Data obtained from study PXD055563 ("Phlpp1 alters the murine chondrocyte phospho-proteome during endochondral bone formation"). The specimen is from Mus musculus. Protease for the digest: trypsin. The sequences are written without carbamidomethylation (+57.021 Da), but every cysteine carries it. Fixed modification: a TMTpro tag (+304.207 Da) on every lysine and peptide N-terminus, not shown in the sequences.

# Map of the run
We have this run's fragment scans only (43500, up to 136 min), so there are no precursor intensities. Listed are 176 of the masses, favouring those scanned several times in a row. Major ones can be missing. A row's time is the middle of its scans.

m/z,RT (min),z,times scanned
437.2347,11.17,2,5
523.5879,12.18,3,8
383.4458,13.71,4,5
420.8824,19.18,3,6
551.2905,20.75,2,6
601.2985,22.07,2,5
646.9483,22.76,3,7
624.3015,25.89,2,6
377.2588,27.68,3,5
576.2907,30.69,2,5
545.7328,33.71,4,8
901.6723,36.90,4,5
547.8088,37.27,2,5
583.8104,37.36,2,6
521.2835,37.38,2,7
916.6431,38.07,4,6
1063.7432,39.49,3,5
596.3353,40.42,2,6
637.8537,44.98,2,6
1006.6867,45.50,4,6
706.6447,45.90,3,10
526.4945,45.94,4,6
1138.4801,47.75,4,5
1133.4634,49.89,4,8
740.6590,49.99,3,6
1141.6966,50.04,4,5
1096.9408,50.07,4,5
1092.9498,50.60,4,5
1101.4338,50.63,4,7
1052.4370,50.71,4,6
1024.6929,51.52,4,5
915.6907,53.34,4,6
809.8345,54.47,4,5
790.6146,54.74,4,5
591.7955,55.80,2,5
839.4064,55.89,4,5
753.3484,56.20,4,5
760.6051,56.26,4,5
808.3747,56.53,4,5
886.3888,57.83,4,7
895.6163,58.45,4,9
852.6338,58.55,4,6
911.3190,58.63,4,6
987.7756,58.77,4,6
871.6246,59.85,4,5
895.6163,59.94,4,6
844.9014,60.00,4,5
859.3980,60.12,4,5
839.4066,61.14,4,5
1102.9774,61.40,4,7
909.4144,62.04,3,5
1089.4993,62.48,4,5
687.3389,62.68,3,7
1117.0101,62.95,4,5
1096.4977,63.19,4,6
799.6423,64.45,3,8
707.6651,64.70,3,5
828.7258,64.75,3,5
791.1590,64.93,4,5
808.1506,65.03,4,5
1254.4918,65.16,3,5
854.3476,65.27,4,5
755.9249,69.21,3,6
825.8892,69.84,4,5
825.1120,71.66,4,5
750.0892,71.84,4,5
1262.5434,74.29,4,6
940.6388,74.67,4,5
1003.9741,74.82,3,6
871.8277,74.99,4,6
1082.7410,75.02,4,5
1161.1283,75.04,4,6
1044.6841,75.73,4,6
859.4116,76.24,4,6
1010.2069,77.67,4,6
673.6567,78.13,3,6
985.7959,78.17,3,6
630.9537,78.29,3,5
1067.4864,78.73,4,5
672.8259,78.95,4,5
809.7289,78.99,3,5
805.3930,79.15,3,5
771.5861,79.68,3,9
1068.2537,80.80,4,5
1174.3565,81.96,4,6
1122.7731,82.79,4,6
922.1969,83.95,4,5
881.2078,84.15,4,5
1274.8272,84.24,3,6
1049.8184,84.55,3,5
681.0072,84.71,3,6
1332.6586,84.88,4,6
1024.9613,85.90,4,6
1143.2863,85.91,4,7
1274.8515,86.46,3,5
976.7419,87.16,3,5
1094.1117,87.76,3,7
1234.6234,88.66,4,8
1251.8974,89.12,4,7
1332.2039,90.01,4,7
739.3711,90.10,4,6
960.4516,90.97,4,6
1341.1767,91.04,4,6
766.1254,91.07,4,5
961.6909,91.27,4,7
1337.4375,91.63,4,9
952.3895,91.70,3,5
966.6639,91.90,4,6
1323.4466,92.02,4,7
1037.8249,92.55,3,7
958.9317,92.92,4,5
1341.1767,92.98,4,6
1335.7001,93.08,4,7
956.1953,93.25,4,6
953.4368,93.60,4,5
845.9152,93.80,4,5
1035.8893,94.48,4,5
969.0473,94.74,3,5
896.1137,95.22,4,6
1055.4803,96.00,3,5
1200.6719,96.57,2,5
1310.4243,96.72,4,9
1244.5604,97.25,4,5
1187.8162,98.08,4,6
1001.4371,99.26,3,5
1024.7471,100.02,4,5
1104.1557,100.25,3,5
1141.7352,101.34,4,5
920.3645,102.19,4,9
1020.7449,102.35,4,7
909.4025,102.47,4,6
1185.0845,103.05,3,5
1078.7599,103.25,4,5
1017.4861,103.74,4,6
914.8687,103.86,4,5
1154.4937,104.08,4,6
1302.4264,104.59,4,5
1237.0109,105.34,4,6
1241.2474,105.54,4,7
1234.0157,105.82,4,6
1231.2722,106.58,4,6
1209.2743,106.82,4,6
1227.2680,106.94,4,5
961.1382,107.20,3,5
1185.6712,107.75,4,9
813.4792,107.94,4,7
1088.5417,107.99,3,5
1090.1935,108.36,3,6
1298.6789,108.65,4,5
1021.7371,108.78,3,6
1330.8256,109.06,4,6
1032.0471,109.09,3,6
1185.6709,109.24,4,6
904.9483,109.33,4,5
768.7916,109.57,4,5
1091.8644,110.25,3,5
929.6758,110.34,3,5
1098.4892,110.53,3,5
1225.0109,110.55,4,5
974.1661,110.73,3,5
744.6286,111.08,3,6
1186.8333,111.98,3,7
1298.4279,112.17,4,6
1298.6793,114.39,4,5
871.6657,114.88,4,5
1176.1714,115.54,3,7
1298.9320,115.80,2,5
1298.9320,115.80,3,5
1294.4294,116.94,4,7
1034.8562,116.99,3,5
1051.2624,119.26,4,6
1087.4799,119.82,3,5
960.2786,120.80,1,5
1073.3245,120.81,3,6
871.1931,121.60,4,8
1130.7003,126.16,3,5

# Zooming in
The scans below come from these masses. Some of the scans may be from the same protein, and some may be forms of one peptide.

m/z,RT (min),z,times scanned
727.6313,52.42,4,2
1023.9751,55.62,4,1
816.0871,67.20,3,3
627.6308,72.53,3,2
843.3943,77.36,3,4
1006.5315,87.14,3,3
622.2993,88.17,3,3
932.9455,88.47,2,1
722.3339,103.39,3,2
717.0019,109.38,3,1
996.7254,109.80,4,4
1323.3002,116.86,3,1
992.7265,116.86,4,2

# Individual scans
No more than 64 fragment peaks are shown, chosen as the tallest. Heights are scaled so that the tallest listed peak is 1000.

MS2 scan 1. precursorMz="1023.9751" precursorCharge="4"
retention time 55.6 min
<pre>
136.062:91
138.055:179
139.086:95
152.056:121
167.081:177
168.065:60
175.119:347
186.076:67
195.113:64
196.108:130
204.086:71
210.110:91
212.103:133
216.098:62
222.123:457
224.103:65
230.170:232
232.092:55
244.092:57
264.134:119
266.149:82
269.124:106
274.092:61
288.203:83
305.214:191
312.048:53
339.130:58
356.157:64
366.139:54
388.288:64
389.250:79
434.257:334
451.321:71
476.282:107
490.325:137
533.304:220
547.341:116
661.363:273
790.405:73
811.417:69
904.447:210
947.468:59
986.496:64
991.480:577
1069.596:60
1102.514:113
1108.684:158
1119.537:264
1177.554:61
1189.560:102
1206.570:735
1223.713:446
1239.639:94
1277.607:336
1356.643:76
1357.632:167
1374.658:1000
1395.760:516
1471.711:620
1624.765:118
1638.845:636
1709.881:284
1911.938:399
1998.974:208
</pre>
Fragment matches: 175.119 is y1, 195.113 is internal PP, 212.103 is internal PN, 216.098 is internal SQ, 244.092 is internal DQ, 266.149 is internal PPA, 269.124 is internal PNG, 288.203 is y2, 305.214 is intact tag, 356.157 is internal SPNG, 389.250 is y3, 434.257 is b1, 476.282 is y4, 490.325 is b3²⁺, 533.304 is y5, 547.341 is b2, 661.363 is y6, 790.405 is y7, 811.417 is b9-NH3²⁺, 904.447 is y8, 947.468 is b12-H2O²⁺, 991.480 is y9, 1102.514 is y10-NH3, 1108.684 is b4, 1119.537 is y10, 1177.554 is b17²⁺, 1206.570 is y11, 1223.713 is b5, 1277.607 is y12, 1356.643 is y13-H2O, 1357.632 is y13-NH3, 1374.658 is y13, 1395.760 is b7, 1471.711 is y14, 1638.845 is b9, 1709.881 is b10, 1911.938 is b12, 1998.974 is b13
ID: EIKEDGDQDASDSPNGSTS(+79.97)PPASQSNEQGSTLR
Assignment confidence: 80%
Could also be: EIKEDGDQDASDSPNGS(+79.97)TSPPASQSNEQGSTLR (prob. 10%); EIKEDGDQDASDSPNGST(+79.97)SPPASQSNEQGSTLR (prob. 5%)
The doubt is over which residue is modified.
From: Probable JmjC domain-containing histone demethylation protein 2C (Jmjd1c, Q69ZK6)

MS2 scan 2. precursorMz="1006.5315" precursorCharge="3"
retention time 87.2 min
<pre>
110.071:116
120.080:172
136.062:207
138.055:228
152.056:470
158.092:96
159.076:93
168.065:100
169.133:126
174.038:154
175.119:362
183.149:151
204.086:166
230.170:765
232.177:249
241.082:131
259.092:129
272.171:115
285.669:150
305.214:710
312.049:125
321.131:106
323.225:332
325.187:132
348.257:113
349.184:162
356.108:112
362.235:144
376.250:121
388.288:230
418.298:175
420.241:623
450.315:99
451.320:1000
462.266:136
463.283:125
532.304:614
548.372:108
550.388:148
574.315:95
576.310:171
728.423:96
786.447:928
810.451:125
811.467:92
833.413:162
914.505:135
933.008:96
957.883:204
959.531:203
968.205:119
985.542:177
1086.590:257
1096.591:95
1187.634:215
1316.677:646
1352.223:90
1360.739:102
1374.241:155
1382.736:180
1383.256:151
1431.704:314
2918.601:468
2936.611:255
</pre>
Fragment matches: 158.092 is y1-NH3, 175.119 is y1, 305.214 is intact tag, 325.187 is internal PLN, 349.184 is y3, 362.235 is b1, 462.266 is y4, 463.283 is b2, 532.304 is b3-H3PO4, 576.310 is y5, 728.423 is b5-H3PO4, 786.447 is y7, 914.505 is y8, 985.542 is y9, 1086.590 is y10, 1096.591 is y17²⁺, 1187.634 is y11, 1316.677 is y12, 1431.704 is y13
ID: GTS(+79.97)PVTQVKDETTAQPLNLSSR
Assignment confidence: 99%
From: Transcription factor SOX-6 (Sox6, P40645)

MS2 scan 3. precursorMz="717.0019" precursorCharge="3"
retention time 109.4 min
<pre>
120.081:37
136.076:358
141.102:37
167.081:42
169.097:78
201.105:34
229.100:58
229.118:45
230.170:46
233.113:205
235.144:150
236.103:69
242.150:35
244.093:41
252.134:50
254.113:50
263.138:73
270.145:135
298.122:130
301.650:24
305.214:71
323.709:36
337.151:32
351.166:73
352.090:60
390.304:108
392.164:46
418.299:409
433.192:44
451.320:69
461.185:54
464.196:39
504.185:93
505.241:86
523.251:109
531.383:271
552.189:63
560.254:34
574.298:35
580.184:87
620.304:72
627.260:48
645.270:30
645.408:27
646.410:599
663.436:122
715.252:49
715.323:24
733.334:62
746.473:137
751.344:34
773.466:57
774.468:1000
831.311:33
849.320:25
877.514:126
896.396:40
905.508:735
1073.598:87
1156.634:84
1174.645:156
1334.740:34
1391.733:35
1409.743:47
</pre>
Fragment matches: 136.076 is immonium Y, 141.102 is internal PA-CO, 169.097 is internal PA, 201.105 is internal MP-CO, 229.100 is internal MP, 229.118 is internal LD, 233.113 is y2, 235.144 is internal YV-CO, 244.093 is internal DQ, 252.134 is internal PAT-H2O, 263.138 is internal YV, 270.145 is internal PAT, 305.214 is intact tag, 352.090 is internal PSS(+79.97), 390.304 is a1, 392.164 is internal PMY, 418.299 is b1, 531.383 is b2, 580.184 is internal PSS(+79.97)PM, 646.410 is b3, 746.473 is a4, 774.468 is b4, 877.514 is a5, 905.508 is b5, 1073.598 is b7, 1156.634 is b8-H2O, 1174.645 is b8
ID: ILDQMPATPSS(+79.97)PMYVD
Assignment confidence: 80%
Could also be: ILDQMPATPS(+79.97)SPMYVD (prob. 15%); ILDQMPATPSSPMY(+79.97)VD (prob. 5%)
The doubt is over which residue is modified.
From: Dual specificity mitogen-activated protein kinase kinase 4 (Map2k4, P47809)

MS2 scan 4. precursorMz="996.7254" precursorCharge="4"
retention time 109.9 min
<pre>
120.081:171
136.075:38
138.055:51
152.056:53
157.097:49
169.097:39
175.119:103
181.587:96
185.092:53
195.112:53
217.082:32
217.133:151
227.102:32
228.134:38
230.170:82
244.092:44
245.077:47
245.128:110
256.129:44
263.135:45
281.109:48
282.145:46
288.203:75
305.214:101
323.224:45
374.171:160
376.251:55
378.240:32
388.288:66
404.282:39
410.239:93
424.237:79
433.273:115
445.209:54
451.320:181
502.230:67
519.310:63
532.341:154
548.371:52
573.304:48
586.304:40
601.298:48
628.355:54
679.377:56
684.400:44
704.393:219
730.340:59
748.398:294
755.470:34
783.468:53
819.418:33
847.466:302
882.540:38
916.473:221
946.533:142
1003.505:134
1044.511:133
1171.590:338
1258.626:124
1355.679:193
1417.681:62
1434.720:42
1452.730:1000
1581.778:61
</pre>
Fragment matches: 120.081 is immonium F, 157.097 is internal GV, 169.097 is internal PA, 175.119 is y1, 185.092 is internal PS, 195.112 is internal PP, 217.082 is internal ES, 217.133 is internal PF-CO, 227.102 is internal EP, 228.134 is internal VQ, 244.092 is internal QD, 245.077 is internal DE, 245.128 is internal PF, 256.129 is internal SPA, 282.145 is internal PPS, 288.203 is y2, 305.214 is intact tag, 374.171 is internal PFE, 433.273 is b1, 445.209 is internal PFEA, 502.230 is internal PFEAG, 532.341 is b2, 586.304 is y11²⁺, 601.298 is internal PFEAGV, 679.377 is b3, 704.393 is y6, 748.398 is b4-H3PO4, 819.418 is y7, 847.466 is b5-H3PO4, 916.473 is y8, 946.533 is b6-H3PO4, 1003.505 is y9, 1044.511 is b6, 1171.590 is y11, 1258.626 is y12, 1355.679 is y13, 1434.720 is y14-H2O, 1452.730 is y14, 1581.778 is y15
ID: QVM(+15.99)S(+79.97)VVQDEESGLPFEAGVEPPSPASPDSVTELR
Assignment confidence: 99%
From: Protein Niban 2 (Niban2, Q8R1F1)

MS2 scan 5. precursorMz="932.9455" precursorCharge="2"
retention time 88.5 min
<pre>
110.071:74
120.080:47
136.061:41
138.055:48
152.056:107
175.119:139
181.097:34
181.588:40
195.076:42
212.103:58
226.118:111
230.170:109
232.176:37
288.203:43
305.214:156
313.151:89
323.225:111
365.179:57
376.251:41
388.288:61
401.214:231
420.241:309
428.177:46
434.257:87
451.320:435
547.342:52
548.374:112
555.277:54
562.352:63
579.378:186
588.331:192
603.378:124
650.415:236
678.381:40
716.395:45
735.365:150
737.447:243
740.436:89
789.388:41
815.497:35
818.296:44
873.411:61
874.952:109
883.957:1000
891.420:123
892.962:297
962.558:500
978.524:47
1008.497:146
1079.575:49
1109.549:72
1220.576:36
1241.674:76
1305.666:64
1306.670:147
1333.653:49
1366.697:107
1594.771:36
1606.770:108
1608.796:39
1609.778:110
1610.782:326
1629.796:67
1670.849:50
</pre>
Fragment matches: 120.080 is immonium F, 175.119 is y1, 305.214 is intact tag, 401.214 is y3, 434.257 is b1, 547.342 is b2, 678.381 is b3, 789.388 is y7-H3PO4, 883.957 is precursor-H3PO4²⁺, 978.524 is b6, 1079.575 is b7, 1220.576 is y11-H3PO4, 1333.653 is y12-H3PO4, 1366.697 is b10-H3PO4
ID: EIMNSVTFGT(+79.97)PER
Assignment confidence: 98%
From: Transcription factor SOX-6 (Sox6, P40645)

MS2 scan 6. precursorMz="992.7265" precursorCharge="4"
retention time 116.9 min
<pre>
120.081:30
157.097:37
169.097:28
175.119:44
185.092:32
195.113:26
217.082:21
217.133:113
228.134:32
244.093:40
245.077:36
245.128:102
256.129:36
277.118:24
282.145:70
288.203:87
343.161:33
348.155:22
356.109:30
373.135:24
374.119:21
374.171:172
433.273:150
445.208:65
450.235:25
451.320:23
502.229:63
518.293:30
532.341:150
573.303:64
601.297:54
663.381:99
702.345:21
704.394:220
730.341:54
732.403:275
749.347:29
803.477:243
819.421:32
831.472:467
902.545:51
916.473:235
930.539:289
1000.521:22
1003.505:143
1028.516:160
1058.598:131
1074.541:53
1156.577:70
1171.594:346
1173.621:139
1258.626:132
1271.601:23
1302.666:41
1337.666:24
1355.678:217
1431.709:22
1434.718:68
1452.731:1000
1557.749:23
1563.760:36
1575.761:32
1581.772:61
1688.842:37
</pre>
Against scan 4, this peptide measures about 16.00 Da lighter. Recurring here: that scan's y7, y8, y9, y11, y12, y13, y14 and y15. Moved by the same mass: scan 4's b3 to 663.381, b6 to 1028.516.
Fragment matches: 120.081 is immonium F, 157.097 is internal GV, 169.097 is internal PA, 175.119 is y1, 185.092 is internal PS, 195.113 is internal PP, 217.082 is internal ES, 217.133 is internal PF-CO, 228.134 is internal VQ, 244.093 is internal QD, 245.077 is internal DE, 245.128 is internal PF, 256.129 is internal SPA, 277.118 is internal FE, 282.145 is internal PPS, 288.203 is y2, 343.161 is internal VQD, 348.155 is internal FEA, 356.109 is internal DEE-H2O, 373.135 is internal QDE, 374.119 is internal DEE, 374.171 is internal PFE, 433.273 is b1, 445.208 is internal PFEA, 450.235 is internal PPSPA, 502.229 is internal PFEAG, 518.293 is y4, 532.341 is b2, 601.297 is internal PFEAGV, 663.381 is b3, 704.394 is y6, 732.403 is b4-H3PO4, 819.421 is y7, 831.472 is b5-H3PO4, 916.473 is y8, 930.539 is b6-H3PO4, 1000.521 is a6, 1003.505 is y9, 1028.516 is b6, 1058.598 is b7-H3PO4, 1074.541 is y10, 1156.577 is b7, 1171.594 is y11, 1173.621 is b8-H3PO4, 1258.626 is y12, 1271.601 is b8, 1302.666 is b9-H3PO4, 1337.666 is y13-H2O, 1355.678 is y13, 1431.709 is b10-H3PO4, 1434.718 is y14-H2O, 1452.731 is y14, 1563.760 is y15-H2O, 1575.761 is b12-H3PO4, 1581.772 is y15, 1688.842 is b13-H3PO4
ID: QVMS(+79.97)VVQDEESGLPFEAGVEPPSPASPDSVTELR
Assignment confidence: 99%
From: Protein Niban 2 (Niban2, Q8R1F1)

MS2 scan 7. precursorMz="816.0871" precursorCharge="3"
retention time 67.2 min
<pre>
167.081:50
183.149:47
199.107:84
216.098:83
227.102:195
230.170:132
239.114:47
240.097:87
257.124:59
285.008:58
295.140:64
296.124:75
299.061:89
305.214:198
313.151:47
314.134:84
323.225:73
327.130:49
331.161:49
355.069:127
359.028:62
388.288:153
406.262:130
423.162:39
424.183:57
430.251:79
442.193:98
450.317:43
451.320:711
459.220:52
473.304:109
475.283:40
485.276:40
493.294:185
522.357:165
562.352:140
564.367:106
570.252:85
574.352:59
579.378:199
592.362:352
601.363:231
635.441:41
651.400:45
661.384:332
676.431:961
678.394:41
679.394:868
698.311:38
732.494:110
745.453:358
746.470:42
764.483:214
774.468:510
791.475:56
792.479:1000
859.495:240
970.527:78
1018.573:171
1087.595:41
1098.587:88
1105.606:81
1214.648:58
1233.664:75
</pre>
Fragment matches: 199.107 is internal PE-CO, 216.098 is internal SQ, 227.102 is internal PE, 257.124 is internal QQ, 296.124 is internal PES-H2O, 305.214 is intact tag, 314.134 is internal PES, 406.262 is b1, 430.251 is y5-H3PO4²⁺, 442.193 is internal PESQ, 451.320 is y1, 475.283 is b2-H2O, 493.294 is b2, 562.352 is y2-NH3, 564.367 is a3, 570.252 is internal PESQQ, 574.352 is b3-H2O, 579.378 is y2, 592.362 is b3, 651.400 is a4, 661.384 is b4-H2O, 676.431 is y3, 679.394 is b4, 698.311 is internal PESQQQ, 745.453 is y4-H3PO4, 764.483 is a5, 774.468 is b5-H2O, 792.479 is b5, 859.495 is y5-H3PO4, 1018.573 is b7, 1087.595 is b8-H2O, 1105.606 is b8, 1233.664 is b9
ID: TSVSLPESQQQNS(+79.97)PQK
Assignment confidence: 99%
From: Probable JmjC domain-containing histone demethylation protein 2C (Jmjd1c, Q69ZK6)

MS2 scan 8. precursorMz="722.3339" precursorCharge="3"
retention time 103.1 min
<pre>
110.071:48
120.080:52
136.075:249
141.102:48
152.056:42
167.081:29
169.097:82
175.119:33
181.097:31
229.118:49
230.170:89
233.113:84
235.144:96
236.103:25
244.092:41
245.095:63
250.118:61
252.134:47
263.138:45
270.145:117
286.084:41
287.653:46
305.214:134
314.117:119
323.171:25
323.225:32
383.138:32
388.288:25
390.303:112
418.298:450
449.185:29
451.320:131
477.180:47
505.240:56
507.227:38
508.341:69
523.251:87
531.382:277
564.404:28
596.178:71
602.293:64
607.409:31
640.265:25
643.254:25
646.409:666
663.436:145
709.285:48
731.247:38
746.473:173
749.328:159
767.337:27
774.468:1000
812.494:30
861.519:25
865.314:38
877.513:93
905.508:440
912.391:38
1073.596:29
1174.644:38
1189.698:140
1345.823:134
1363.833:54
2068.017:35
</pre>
Fragment matches: 136.075 is immonium Y, 141.102 is internal PA-CO, 169.097 is internal PA, 229.118 is internal LD, 233.113 is y2, 235.144 is internal YV-CO, 244.092 is internal DQ, 245.095 is internal PM(+15.99), 252.134 is internal PAT-H2O, 263.138 is internal YV, 270.145 is internal PAT, 305.214 is intact tag, 390.303 is a1, 418.298 is b1, 507.227 is internal PM(+15.99)YV, 531.382 is b2, 596.178 is internal PSS(+79.97)PM(+15.99), 640.265 is y5, 646.409 is b3, 709.285 is y6-H3PO4, 746.473 is a4, 774.468 is b4, 877.513 is a5, 905.508 is b5, 1073.596 is b7, 1174.644 is b8
ID: ILDQMPATPSS(+79.97)PM(+15.99)YVD
Assignment confidence: 90%
Could also be: ILDQMPATPS(+79.97)SPM(+15.99)YVD (prob. 5%)
The doubt is over which residue is modified.
From: Dual specificity mitogen-activated protein kinase kinase 4 (Map2k4, P47809)

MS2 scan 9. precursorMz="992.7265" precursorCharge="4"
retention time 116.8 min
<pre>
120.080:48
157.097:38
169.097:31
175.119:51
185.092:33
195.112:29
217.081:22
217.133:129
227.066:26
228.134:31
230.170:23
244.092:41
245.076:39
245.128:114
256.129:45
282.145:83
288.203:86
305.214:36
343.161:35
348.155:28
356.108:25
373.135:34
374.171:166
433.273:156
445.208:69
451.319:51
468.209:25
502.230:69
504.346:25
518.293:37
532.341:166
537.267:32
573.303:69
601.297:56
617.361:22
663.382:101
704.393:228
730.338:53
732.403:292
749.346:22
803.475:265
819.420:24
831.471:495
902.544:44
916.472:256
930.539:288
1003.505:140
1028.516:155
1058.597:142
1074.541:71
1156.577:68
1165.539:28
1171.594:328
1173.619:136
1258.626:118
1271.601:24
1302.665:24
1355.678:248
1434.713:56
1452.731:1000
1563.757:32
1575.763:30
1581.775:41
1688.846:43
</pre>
Same precursor as scan 6 and at about the same time. Shared peaks include scan 6's y8, y9, y10, y11, y12, y13, y14 and y15.
Fragment matches: 120.080 is immonium F, 157.097 is internal GV, 169.097 is internal PA, 175.119 is y1, 185.092 is internal PS, 195.112 is internal PP, 217.081 is internal ES, 217.133 is internal PF-CO, 227.066 is internal DE-H2O, 228.134 is internal VQ, 244.092 is internal QD, 245.076 is internal DE, 245.128 is internal PF, 256.129 is internal SPA, 282.145 is internal PPS, 288.203 is y2, 305.214 is intact tag, 343.161 is internal VQD, 348.155 is internal FEA, 373.135 is internal QDE, 374.171 is internal PFE, 433.273 is b1, 445.208 is internal PFEA, 468.209 is internal PASPD, 502.230 is internal PFEAG, 504.346 is a2, 518.293 is y4, 532.341 is b2, 537.267 is internal PPSPAS, 601.297 is internal PFEAGV, 617.361 is y5, 663.382 is b3, 704.393 is y6, 732.403 is b4-H3PO4, 819.420 is y7, 831.471 is b5-H3PO4, 916.472 is y8, 930.539 is b6-H3PO4, 1003.505 is y9, 1028.516 is b6, 1058.597 is b7-H3PO4, 1074.541 is y10, 1156.577 is b7, 1171.594 is y11, 1173.619 is b8-H3PO4, 1258.626 is y12, 1271.601 is b8, 1302.665 is b9-H3PO4, 1355.678 is y13, 1434.713 is y14-H2O, 1452.731 is y14, 1563.757 is y15-H2O, 1575.763 is b12-H3PO4, 1581.775 is y15, 1688.846 is b13-H3PO4
ID: QVMS(+79.97)VVQDEESGLPFEAGVEPPSPASPDSVTELR
Assignment confidence: 99%
From: Protein Niban 2 (Niban2, Q8R1F1)

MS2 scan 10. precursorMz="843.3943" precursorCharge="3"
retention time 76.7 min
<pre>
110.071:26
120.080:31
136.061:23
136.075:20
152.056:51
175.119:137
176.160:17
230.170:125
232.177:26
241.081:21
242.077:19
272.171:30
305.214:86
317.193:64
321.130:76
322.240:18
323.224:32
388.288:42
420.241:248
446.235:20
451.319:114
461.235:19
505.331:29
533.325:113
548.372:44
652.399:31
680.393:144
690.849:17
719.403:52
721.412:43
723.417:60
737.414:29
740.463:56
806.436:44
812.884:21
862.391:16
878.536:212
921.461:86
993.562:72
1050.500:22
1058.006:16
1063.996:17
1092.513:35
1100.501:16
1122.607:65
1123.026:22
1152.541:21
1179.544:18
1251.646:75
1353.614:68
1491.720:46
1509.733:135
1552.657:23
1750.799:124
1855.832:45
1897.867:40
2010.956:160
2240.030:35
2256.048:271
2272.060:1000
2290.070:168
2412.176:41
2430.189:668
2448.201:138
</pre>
Fragment matches: 120.080 is immonium F, 175.119 is y1, 305.214 is intact tag, 317.193 is y3, 420.241 is b1, 446.235 is y4, 505.331 is a2, 533.325 is b2, 652.399 is a3, 680.393 is b3, 690.849 is y9²⁺, 719.403 is b4-H2O, 737.414 is b4, 806.436 is b5-H3PO4, 812.884 is y11²⁺, 878.536 is y5, 921.461 is b6-H3PO4, 993.562 is y6, 1050.500 is b7-H3PO4, 1122.607 is y7, 1179.544 is b8-H3PO4, 1251.646 is y8, 1491.720 is y10-H2O, 1509.733 is y10, 1552.657 is b11-H3PO4, 1750.799 is y13-H3PO4, 1897.867 is y14-H3PO4, 2010.956 is y15-H3PO4
ID: DLFGS(+79.97)DEEEEDKEAAR
Assignment confidence: 99%
From: Elongation factor 1-delta (Eef1d, P57776)

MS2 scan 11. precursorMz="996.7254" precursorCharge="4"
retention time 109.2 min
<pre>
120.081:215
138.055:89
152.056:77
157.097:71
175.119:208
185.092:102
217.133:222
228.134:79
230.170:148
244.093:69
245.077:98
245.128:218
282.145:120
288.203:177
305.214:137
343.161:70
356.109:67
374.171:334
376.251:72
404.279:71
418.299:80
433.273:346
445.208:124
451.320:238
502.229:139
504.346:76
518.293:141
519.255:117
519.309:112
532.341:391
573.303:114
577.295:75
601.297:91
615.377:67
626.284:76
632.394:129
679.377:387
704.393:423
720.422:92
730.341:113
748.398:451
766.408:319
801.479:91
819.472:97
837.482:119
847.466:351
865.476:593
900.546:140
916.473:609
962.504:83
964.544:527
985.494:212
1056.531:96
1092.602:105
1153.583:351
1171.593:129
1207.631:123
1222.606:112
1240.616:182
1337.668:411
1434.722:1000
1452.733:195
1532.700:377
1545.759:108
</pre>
Same precursor as scan 4. A modification may sit on another residue here, which would move the fragments between the two sites. Recurring here: scan 4's b1, b2, b3, y1, y2, y6 and y8.
Fragment matches: 120.081 is immonium F, 157.097 is internal GV, 175.119 is y1, 185.092 is internal PS, 217.133 is internal PF-CO, 228.134 is internal VQ, 244.093 is internal QD, 245.077 is internal DE, 245.128 is internal PF, 282.145 is internal PPS, 288.203 is y2, 305.214 is intact tag, 343.161 is internal VQD, 374.171 is internal PFE, 433.273 is b1, 445.208 is internal PFEA, 502.229 is internal PFEAG, 504.346 is a2, 518.293 is y4, 532.341 is b2, 577.295 is y11-H3PO4²⁺, 601.297 is internal PFEAGV, 615.377 is b3-CH4SO, 626.284 is y11²⁺, 679.377 is b3, 704.393 is y6, 748.398 is b4-H2O, 766.408 is b4, 801.479 is b5-CH4SO, 837.482 is a5, 847.466 is b5-H2O, 865.476 is b5, 900.546 is b6-CH4SO, 916.473 is y8, 964.544 is b6, 985.494 is y9-H3PO4, 1056.531 is y10-H3PO4, 1092.602 is b7, 1153.583 is y11-H3PO4, 1207.631 is b8, 1240.616 is y12-H3PO4, 1337.668 is y13-H3PO4, 1434.722 is y14-H3PO4, 1532.700 is y14
ID: QVM(+15.99)SVVQDEESGLPFEAGVEPPSPAS(+79.97)PDSVTELR
Assignment confidence: 99%
From: Protein Niban 2 (Niban2, Q8R1F1)

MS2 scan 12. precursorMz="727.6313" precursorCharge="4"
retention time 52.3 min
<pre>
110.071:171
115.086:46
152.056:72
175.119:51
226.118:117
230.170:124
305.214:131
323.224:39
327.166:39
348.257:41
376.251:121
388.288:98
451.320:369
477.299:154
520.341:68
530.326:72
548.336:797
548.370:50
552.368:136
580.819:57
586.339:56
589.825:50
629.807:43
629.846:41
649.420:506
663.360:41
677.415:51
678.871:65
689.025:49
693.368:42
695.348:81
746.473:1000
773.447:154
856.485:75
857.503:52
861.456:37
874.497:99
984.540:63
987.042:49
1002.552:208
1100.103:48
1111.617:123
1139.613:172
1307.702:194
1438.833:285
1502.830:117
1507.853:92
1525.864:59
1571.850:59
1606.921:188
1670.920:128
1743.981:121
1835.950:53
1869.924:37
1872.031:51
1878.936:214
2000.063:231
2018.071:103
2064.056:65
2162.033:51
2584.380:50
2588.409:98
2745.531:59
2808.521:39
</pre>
Fragment matches: 110.071 is immonium H, 226.118 is internal PQ, 305.214 is intact tag, 327.166 is internal PQT, 348.257 is a1, 376.251 is b1, 451.320 is y1, 477.299 is b2, 520.341 is a3, 530.326 is b3-H2O, 548.336 is b3, 552.368 is y2, 649.420 is y3, 746.473 is y4, 773.447 is b5, 856.485 is b6-H2O, 857.503 is y5-H2O, 874.497 is b6, 984.540 is b7-H2O, 1002.552 is b7, 1111.617 is a8, 1139.613 is b8, 1307.702 is b10-H3PO4, 1438.833 is y10-CH4SO, 1502.830 is y10, 1571.850 is y11-H3PO4, 1670.920 is y12-H3PO4, 1835.950 is b14-H3PO4, 1869.924 is b14-CH4SO, 2064.056 is b16-H3PO4, 2162.033 is b16
ID: ATAPQTQHVS(+79.97)PM(+15.99)RQVEPPTK
Assignment confidence: 99%
From: Elongation factor 1-delta (Eef1d, P57776)

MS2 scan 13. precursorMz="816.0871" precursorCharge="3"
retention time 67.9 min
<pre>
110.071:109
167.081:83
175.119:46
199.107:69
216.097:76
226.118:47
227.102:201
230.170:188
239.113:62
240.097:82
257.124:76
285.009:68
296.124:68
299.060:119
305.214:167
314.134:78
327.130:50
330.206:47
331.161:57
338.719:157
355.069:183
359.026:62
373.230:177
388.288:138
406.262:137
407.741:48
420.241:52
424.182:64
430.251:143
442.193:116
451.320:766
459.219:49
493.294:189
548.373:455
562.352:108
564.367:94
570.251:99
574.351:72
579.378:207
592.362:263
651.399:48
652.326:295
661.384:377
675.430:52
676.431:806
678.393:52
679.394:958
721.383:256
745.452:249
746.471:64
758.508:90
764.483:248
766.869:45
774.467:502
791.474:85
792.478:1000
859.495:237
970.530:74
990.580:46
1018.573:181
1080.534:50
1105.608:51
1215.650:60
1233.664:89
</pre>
The same precursor as scan 7. The peaks in common include scan 7's b4, b5, b7, b8, b9, y1, y2 and y3.
Fragment matches: 199.107 is internal PE-CO, 216.097 is internal SQ, 226.118 is internal PQ, 227.102 is internal PE, 257.124 is internal QQ, 296.124 is internal PES-H2O, 305.214 is intact tag, 314.134 is internal PES, 330.206 is y3-NH3²⁺, 338.719 is y3²⁺, 373.230 is y4-H3PO4²⁺, 406.262 is b1, 430.251 is y5-H3PO4²⁺, 442.193 is internal PESQ, 451.320 is y1, 493.294 is b2, 562.352 is y2-NH3, 564.367 is a3, 570.251 is internal PESQQ, 574.351 is b3-H2O, 579.378 is y2, 592.362 is b3, 651.399 is a4, 661.384 is b4-H2O, 676.431 is y3, 679.394 is b4, 745.452 is y4-H3PO4, 764.483 is a5, 774.467 is b5-H2O, 792.478 is b5, 859.495 is y5-H3PO4, 990.580 is a7, 1018.573 is b7, 1105.608 is b8, 1215.650 is b9-H2O, 1233.664 is b9
ID: TSVSLPESQQQNS(+79.97)PQK
Assignment confidence: 99%
From: Probable JmjC domain-containing histone demethylation protein 2C (Jmjd1c, Q69ZK6)

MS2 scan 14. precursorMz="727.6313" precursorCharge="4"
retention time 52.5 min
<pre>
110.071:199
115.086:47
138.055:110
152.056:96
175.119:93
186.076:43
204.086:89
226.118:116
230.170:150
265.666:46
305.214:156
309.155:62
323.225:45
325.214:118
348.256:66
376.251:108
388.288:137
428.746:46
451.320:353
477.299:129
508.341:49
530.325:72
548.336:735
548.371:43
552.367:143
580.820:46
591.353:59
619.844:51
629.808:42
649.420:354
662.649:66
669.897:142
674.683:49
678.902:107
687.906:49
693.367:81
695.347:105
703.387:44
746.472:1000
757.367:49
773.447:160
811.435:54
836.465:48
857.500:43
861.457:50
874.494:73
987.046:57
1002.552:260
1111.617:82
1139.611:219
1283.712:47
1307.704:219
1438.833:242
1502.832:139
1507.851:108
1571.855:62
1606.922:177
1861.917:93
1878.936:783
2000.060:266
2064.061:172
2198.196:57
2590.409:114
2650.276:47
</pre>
Same precursor as scan 12 and at about the same time. The peaks in common include scan 12's b6, b7, b8, y1, y2, y3, y4 and y10.
Fragment matches: 110.071 is immonium H, 226.118 is internal PQ, 305.214 is intact tag, 325.214 is y3²⁺, 348.256 is a1, 376.251 is b1, 451.320 is y1, 477.299 is b2, 530.325 is b3-H2O, 548.336 is b3, 552.367 is y2, 619.844 is b9²⁺, 649.420 is y3, 703.387 is y9²⁺, 746.472 is y4, 757.367 is internal PM(+15.99)RQVE, 773.447 is b5, 857.500 is y5-H2O, 874.494 is b6, 1002.552 is b7, 1111.617 is a8, 1139.611 is b8, 1307.704 is b10-H3PO4, 1438.833 is y10-CH4SO, 1502.832 is y10, 1571.855 is y11-H3PO4, 2064.061 is b16-H3PO4
ID: ATAPQTQHVS(+79.97)PM(+15.99)RQVEPPTK
Assignment confidence: 99%
From: Elongation factor 1-delta (Eef1d, P57776)

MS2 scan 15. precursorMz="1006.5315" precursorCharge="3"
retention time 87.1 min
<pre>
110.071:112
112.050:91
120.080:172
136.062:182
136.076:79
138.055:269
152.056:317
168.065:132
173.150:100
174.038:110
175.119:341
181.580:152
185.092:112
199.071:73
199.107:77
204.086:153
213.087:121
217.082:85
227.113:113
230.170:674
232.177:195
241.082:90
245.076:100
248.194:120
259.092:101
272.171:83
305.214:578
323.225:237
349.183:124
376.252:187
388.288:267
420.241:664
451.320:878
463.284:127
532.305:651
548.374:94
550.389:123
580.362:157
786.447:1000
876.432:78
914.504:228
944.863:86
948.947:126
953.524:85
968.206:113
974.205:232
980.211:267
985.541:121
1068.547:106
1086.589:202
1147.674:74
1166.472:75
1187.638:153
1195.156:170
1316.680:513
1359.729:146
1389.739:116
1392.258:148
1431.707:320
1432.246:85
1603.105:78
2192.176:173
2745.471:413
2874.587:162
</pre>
The same precursor as scan 2 and at about the same time. The peaks in common include that scan's y3, y7, y8, y9, y10, y11, y12 and y13.
Fragment matches: 175.119 is y1, 305.214 is intact tag, 349.183 is y3, 463.284 is b2, 532.305 is b3-H3PO4, 786.447 is y7, 914.504 is y8, 985.541 is y9, 1086.589 is y10, 1187.638 is y11, 1316.680 is y12, 1431.707 is y13, 2192.176 is y17, 2745.471 is b21-H3PO4
ID: GTS(+79.97)PVTQVKDETTAQPLNLSSR
Assignment confidence: 95%
From: Transcription factor SOX-6 (Sox6, P40645)

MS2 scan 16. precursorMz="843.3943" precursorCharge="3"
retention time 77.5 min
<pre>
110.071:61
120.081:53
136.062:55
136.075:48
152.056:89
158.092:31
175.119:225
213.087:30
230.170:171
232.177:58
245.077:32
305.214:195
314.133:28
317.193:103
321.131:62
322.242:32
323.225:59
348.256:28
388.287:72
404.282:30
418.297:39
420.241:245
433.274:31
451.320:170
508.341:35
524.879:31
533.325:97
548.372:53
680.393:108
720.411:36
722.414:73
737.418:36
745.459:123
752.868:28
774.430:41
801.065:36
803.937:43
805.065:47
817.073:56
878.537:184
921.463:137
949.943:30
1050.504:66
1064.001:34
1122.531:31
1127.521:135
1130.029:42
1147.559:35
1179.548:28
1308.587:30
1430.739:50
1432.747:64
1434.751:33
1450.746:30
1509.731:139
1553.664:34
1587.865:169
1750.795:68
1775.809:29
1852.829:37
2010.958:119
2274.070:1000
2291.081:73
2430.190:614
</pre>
Same precursor as scan 10. Shared peaks include that scan's b1, b2, b3, b4, y1, y3, y5 and y10.
Fragment matches: 120.081 is immonium F, 158.092 is y1-NH3, 175.119 is y1, 305.214 is intact tag, 317.193 is y3, 420.241 is b1, 533.325 is b2, 680.393 is b3, 737.418 is b4, 878.537 is y5, 921.463 is b6-H3PO4, 1050.504 is b7-H3PO4, 1179.548 is b8-H3PO4, 1308.587 is b9-H3PO4, 1509.731 is y10, 1750.795 is y13-H3PO4, 2010.958 is y15-H3PO4
ID: DLFGS(+79.97)DEEEEDKEAAR
Assignment confidence: 99%
From: Elongation factor 1-delta (Eef1d, P57776)

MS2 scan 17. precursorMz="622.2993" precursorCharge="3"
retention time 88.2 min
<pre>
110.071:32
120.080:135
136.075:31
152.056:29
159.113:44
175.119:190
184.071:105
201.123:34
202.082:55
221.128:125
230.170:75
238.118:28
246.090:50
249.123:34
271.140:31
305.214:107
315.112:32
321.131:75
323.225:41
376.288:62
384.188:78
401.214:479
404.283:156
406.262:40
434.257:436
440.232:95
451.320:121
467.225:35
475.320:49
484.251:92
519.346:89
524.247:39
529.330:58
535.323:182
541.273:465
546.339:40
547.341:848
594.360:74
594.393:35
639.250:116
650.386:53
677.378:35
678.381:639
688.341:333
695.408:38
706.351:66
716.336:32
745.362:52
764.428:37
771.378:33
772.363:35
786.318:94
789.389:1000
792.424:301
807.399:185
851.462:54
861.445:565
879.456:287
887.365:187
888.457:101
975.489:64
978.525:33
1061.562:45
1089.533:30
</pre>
The same neutral mass as scan 5, at another charge and at about the same time. The peaks in common include scan 5's b1, b2, b3, b6, y1 and y3.
Fragment matches: 120.080 is immonium F, 175.119 is y1, 184.071 is internal NS-H2O, 201.123 is internal VT, 202.082 is internal NS, 221.128 is internal TF-CO, 246.090 is internal MN, 249.123 is internal TF, 271.140 is y5-H3PO4²⁺, 305.214 is intact tag, 384.188 is y3-NH3, 401.214 is y3, 406.262 is a1, 434.257 is b1, 484.251 is y4-H3PO4, 519.346 is a2, 529.330 is b2-H2O, 541.273 is y5-H3PO4, 547.341 is b2, 639.250 is y5, 650.386 is a3, 678.381 is b3, 688.341 is y6-H3PO4, 764.428 is a4, 786.318 is y6, 789.389 is y7-H3PO4, 792.424 is b4, 851.462 is a5, 861.445 is b5-H2O, 879.456 is b5, 887.365 is y7, 888.457 is y8-H3PO4, 975.489 is y9-H3PO4, 978.525 is b6, 1061.562 is b7-H2O, 1089.533 is y10-H3PO4
ID: EIMNSVTFGT(+79.97)PER
Assignment confidence: 99%
From: Transcription factor SOX-6 (Sox6, P40645)

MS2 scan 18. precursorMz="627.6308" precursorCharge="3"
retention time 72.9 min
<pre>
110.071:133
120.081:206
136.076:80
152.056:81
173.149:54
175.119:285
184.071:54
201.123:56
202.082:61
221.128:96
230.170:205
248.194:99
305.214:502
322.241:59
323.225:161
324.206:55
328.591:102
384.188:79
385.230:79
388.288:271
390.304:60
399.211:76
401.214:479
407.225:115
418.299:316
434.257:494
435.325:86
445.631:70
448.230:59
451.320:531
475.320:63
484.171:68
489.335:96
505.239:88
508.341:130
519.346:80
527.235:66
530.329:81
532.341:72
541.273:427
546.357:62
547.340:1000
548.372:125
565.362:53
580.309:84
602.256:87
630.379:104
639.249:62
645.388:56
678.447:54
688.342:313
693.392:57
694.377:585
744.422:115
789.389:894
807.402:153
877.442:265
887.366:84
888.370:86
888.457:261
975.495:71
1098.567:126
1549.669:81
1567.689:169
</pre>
Compared with scan 5, this peptide measures about 15.99 Da heavier. The peaks in common include that scan's b1, b2, y1 and y3. Shifted by that mass: scan 5's b3 to 694.377.
Fragment matches: 120.081 is immonium F, 175.119 is y1, 184.071 is internal NS-H2O, 201.123 is internal VT, 202.082 is internal NS, 305.214 is intact tag, 384.188 is y3-NH3, 401.214 is y3, 434.257 is b1, 519.346 is a2, 541.273 is y5-H3PO4, 547.340 is b2, 630.379 is b3-CH4SO, 639.249 is y5, 688.342 is y6-H3PO4, 694.377 is b3, 744.422 is b4-CH4SO, 789.389 is y7-H3PO4, 877.442 is b5-H2O, 887.366 is y7, 888.370 is y7 13C, 888.457 is y8-H3PO4, 975.495 is y9-H3PO4
ID: EIM(+15.99)NSVTFGT(+79.97)PER
Assignment confidence: 99%
From: Transcription factor SOX-6 (Sox6, P40645)

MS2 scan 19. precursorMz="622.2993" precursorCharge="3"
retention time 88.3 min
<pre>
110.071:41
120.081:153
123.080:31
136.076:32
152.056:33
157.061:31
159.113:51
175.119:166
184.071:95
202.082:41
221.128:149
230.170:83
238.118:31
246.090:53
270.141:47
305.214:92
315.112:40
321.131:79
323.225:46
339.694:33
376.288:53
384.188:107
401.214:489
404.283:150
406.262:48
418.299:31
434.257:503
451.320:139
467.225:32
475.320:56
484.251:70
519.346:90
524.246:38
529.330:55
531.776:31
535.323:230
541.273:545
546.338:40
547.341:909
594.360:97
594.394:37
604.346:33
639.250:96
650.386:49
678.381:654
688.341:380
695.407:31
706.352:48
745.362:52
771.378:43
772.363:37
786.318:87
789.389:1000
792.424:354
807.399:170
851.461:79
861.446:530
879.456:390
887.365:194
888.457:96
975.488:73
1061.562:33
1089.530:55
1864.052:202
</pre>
Same precursor as scan 17 and at about the same time. Shared peaks include that scan's b3, b4, b5, y1, y3, y5, y6 and y7.
Fragment matches: 120.081 is immonium F, 175.119 is y1, 184.071 is internal NS-H2O, 202.082 is internal NS, 246.090 is internal MN, 305.214 is intact tag, 384.188 is y3-NH3, 401.214 is y3, 406.262 is a1, 434.257 is b1, 484.251 is y4-H3PO4, 519.346 is a2, 529.330 is b2-H2O, 541.273 is y5-H3PO4, 547.341 is b2, 639.250 is y5, 650.386 is a3, 678.381 is b3, 688.341 is y6-H3PO4, 786.318 is y6, 789.389 is y7-H3PO4, 792.424 is b4, 851.461 is a5, 861.446 is b5-H2O, 879.456 is b5, 887.365 is y7, 888.457 is y8-H3PO4, 975.488 is y9-H3PO4, 1061.562 is b7-H2O, 1089.530 is y10-H3PO4
ID: EIMNSVTFGT(+79.97)PER
Assignment confidence: 99%
From: Transcription factor SOX-6 (Sox6, P40645)

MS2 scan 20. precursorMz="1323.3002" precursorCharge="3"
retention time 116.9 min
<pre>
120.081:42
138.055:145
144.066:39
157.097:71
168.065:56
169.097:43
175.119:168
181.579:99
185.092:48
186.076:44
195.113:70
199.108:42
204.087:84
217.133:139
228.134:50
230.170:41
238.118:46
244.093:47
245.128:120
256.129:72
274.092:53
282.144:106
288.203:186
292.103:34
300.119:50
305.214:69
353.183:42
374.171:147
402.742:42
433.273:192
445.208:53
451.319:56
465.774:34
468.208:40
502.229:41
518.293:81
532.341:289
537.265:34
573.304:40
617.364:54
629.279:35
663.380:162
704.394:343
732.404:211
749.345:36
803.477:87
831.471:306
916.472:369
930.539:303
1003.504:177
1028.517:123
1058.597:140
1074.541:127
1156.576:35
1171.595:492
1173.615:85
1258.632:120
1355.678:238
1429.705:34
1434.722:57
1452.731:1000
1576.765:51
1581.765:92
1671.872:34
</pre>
Same neutral mass as scan 6, in a different charge state and at about the same time. Recurring here: scan 6's y8, y9, y10, y11, y12, y13, y14 and y15.
Fragment matches: 120.081 is immonium F, 157.097 is internal GV, 169.097 is internal PA, 175.119 is y1, 185.092 is internal PS, 195.113 is internal PP, 217.133 is internal PF-CO, 228.134 is internal VQ, 238.118 is internal SPA-H2O, 244.093 is internal QD, 245.128 is internal PF, 256.129 is internal SPA, 282.144 is internal PPS, 288.203 is y2, 300.119 is internal SPD, 305.214 is intact tag, 353.183 is internal PSPA, 374.171 is internal PFE, 433.273 is b1, 445.208 is internal PFEA, 468.208 is internal PASPD, 502.229 is internal PFEAG, 518.293 is y4, 532.341 is b2, 537.265 is internal PPSPAS, 617.364 is y5, 629.279 is internal PDSVTE, 663.380 is b3, 704.394 is y6, 732.404 is b4-H3PO4, 831.471 is b5-H3PO4, 916.472 is y8, 930.539 is b6-H3PO4, 1003.504 is y9, 1028.517 is b6, 1058.597 is b7-H3PO4, 1074.541 is y10, 1156.576 is b7, 1171.595 is y11, 1173.615 is b8-H3PO4, 1258.632 is y12, 1355.678 is y13, 1434.722 is y14-H2O, 1452.731 is y14, 1581.765 is y15
ID: QVMS(+79.97)VVQDEESGLPFEAGVEPPSPASPDSVTELR
Assignment confidence: 99%
From: Protein Niban 2 (Niban2, Q8R1F1)

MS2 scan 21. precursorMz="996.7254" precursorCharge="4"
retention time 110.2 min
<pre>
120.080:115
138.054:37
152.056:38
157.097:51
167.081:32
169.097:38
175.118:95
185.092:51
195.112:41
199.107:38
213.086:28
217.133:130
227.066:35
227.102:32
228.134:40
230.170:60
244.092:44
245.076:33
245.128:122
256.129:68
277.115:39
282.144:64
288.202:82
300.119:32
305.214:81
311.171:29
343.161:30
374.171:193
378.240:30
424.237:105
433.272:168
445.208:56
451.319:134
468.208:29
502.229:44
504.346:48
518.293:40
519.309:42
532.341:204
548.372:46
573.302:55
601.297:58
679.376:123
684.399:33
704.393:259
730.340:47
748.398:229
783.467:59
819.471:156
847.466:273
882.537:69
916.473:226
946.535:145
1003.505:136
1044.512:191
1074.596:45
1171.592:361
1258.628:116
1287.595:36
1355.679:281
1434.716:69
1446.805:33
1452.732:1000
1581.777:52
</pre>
Same precursor as scan 4 and at about the same time. Recurring here: that scan's y6, y8, y9, y11, y12, y13, y14 and y15.
Fragment matches: 120.080 is immonium F, 157.097 is internal GV, 167.081 is internal PS-H2O, 169.097 is internal PA, 175.118 is y1, 185.092 is internal PS, 195.112 is internal PP, 199.107 is internal EP-CO, 213.086 is internal PD, 217.133 is internal PF-CO, 227.066 is internal DE-H2O, 227.102 is internal EP, 228.134 is internal VQ, 244.092 is internal QD, 245.076 is internal DE, 245.128 is internal PF, 256.129 is internal SPA, 282.144 is internal PPS, 288.202 is y2, 300.119 is internal SPD, 305.214 is intact tag, 343.161 is internal VQD, 374.171 is internal PFE, 433.272 is b1, 445.208 is internal PFEA, 468.208 is internal PASPD, 502.229 is internal PFEAG, 504.346 is a2, 518.293 is y4, 532.341 is b2, 601.297 is internal PFEAGV, 679.376 is b3, 704.393 is y6, 748.398 is b4-H3PO4, 847.466 is b5-H3PO4, 916.473 is y8, 946.535 is b6-H3PO4, 1003.505 is y9, 1044.512 is b6, 1074.596 is b7-H3PO4, 1171.592 is y11, 1258.628 is y12, 1287.595 is b8, 1355.679 is y13, 1434.716 is y14-H2O, 1452.732 is y14, 1581.777 is y15
ID: QVM(+15.99)S(+79.97)VVQDEESGLPFEAGVEPPSPASPDSVTELR
Assignment confidence: 99%
From: Protein Niban 2 (Niban2, Q8R1F1)

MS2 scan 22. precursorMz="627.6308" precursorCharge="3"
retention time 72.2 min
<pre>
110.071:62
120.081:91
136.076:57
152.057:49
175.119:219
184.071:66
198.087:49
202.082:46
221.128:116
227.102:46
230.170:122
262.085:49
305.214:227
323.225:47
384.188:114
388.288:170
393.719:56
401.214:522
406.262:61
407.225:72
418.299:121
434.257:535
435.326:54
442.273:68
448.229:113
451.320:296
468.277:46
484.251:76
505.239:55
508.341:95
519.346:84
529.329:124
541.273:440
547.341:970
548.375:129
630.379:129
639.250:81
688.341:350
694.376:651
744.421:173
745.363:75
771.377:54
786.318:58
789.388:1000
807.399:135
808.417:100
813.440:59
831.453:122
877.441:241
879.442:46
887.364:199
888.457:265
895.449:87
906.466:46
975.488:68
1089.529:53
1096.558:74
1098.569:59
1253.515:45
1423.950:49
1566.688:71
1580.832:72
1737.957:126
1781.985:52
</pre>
Same precursor as scan 18. Shared peaks include that scan's b1, b2, b3, y1, y3, y5 and y7.
Fragment matches: 120.081 is immonium F, 175.119 is y1, 184.071 is internal NS-H2O, 202.082 is internal NS, 227.102 is internal PE, 262.085 is internal M(+15.99)N, 305.214 is intact tag, 384.188 is y3-NH3, 401.214 is y3, 406.262 is a1, 434.257 is b1, 484.251 is y4-H3PO4, 519.346 is a2, 529.329 is b2-H2O, 541.273 is y5-H3PO4, 547.341 is b2, 630.379 is b3-CH4SO, 639.250 is y5, 688.341 is y6-H3PO4, 694.376 is b3, 744.421 is b4-CH4SO, 786.318 is y6, 789.388 is y7-H3PO4, 808.417 is b4, 831.453 is b5-CH4SO, 877.441 is b5-H2O, 887.364 is y7, 888.457 is y8-H3PO4, 895.449 is b5, 975.488 is y9-H3PO4, 1089.529 is y10-H3PO4
ID: EIM(+15.99)NSVTFGT(+79.97)PER
Assignment confidence: 99%
From: Transcription factor SOX-6 (Sox6, P40645)

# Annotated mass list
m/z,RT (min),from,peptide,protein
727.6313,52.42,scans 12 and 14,ATAPQTQHVS(+79.97)PM(+15.99)RQVEPPTK,Eef1d
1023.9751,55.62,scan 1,EIKEDGDQDASDSPNGSTS(+79.97)PPASQSNEQGSTLR (site uncertain),Jmjd1c
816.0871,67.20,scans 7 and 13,TSVSLPESQQQNS(+79.97)PQK,Jmjd1c
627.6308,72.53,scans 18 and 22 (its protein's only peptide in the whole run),EIM(+15.99)NSVTFGT(+79.97)PER,Sox6 (rests on one peptide)
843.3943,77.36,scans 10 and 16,DLFGS(+79.97)DEEEEDKEAAR,Eef1d
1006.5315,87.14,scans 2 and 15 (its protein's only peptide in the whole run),GTS(+79.97)PVTQVKDETTAQPLNLSSR,Sox6 (rests on one peptide)
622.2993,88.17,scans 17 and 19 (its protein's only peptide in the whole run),EIMNSVTFGT(+79.97)PER,Sox6 (rests on one peptide)
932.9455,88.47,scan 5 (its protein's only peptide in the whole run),EIMNSVTFGT(+79.97)PER,Sox6 (rests on one peptide)
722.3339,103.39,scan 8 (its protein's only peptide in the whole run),ILDQMPATPSS(+79.97)PM(+15.99)YVD (site uncertain),Map2k4 (rests on one peptide)
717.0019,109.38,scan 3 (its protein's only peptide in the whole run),ILDQMPATPSS(+79.97)PMYVD (site uncertain),Map2k4 (rests on one peptide)
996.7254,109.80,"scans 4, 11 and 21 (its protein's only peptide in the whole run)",QVM(+15.99)SVVQDEESGLPFEAGVEPPSPAS(+79.97)PDSVTELR,Niban2 (rests on one peptide)
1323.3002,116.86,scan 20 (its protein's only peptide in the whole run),QVMS(+79.97)VVQDEESGLPFEAGVEPPSPASPDSVTELR,Niban2 (rests on one peptide)
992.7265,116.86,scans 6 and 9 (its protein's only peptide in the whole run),QVMS(+79.97)VVQDEESGLPFEAGVEPPSPASPDSVTELR,Niban2 (rests on one peptide)

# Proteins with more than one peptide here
- Scans 1, 7 and 13: 2 peptides of Probable JmjC domain-containing histone demethylation protein 2C (Jmjd1c, Q69ZK6). These scans cover residues 1777-1792 and 1845-1877 of its 2350 residues.
- Scans 2, 5, 15, 17, 18, 19 and 22: 2 peptides of Transcription factor SOX-6 (Sox6, P40645). These scans cover residues 110-122 and 409-430 of its 827 residues.
- Scans 10, 12, 14 and 16: 2 peptides of Elongation factor 1-delta (Eef1d, P57776). These scans cover residues 124-143 and 158-173 of its 281 residues.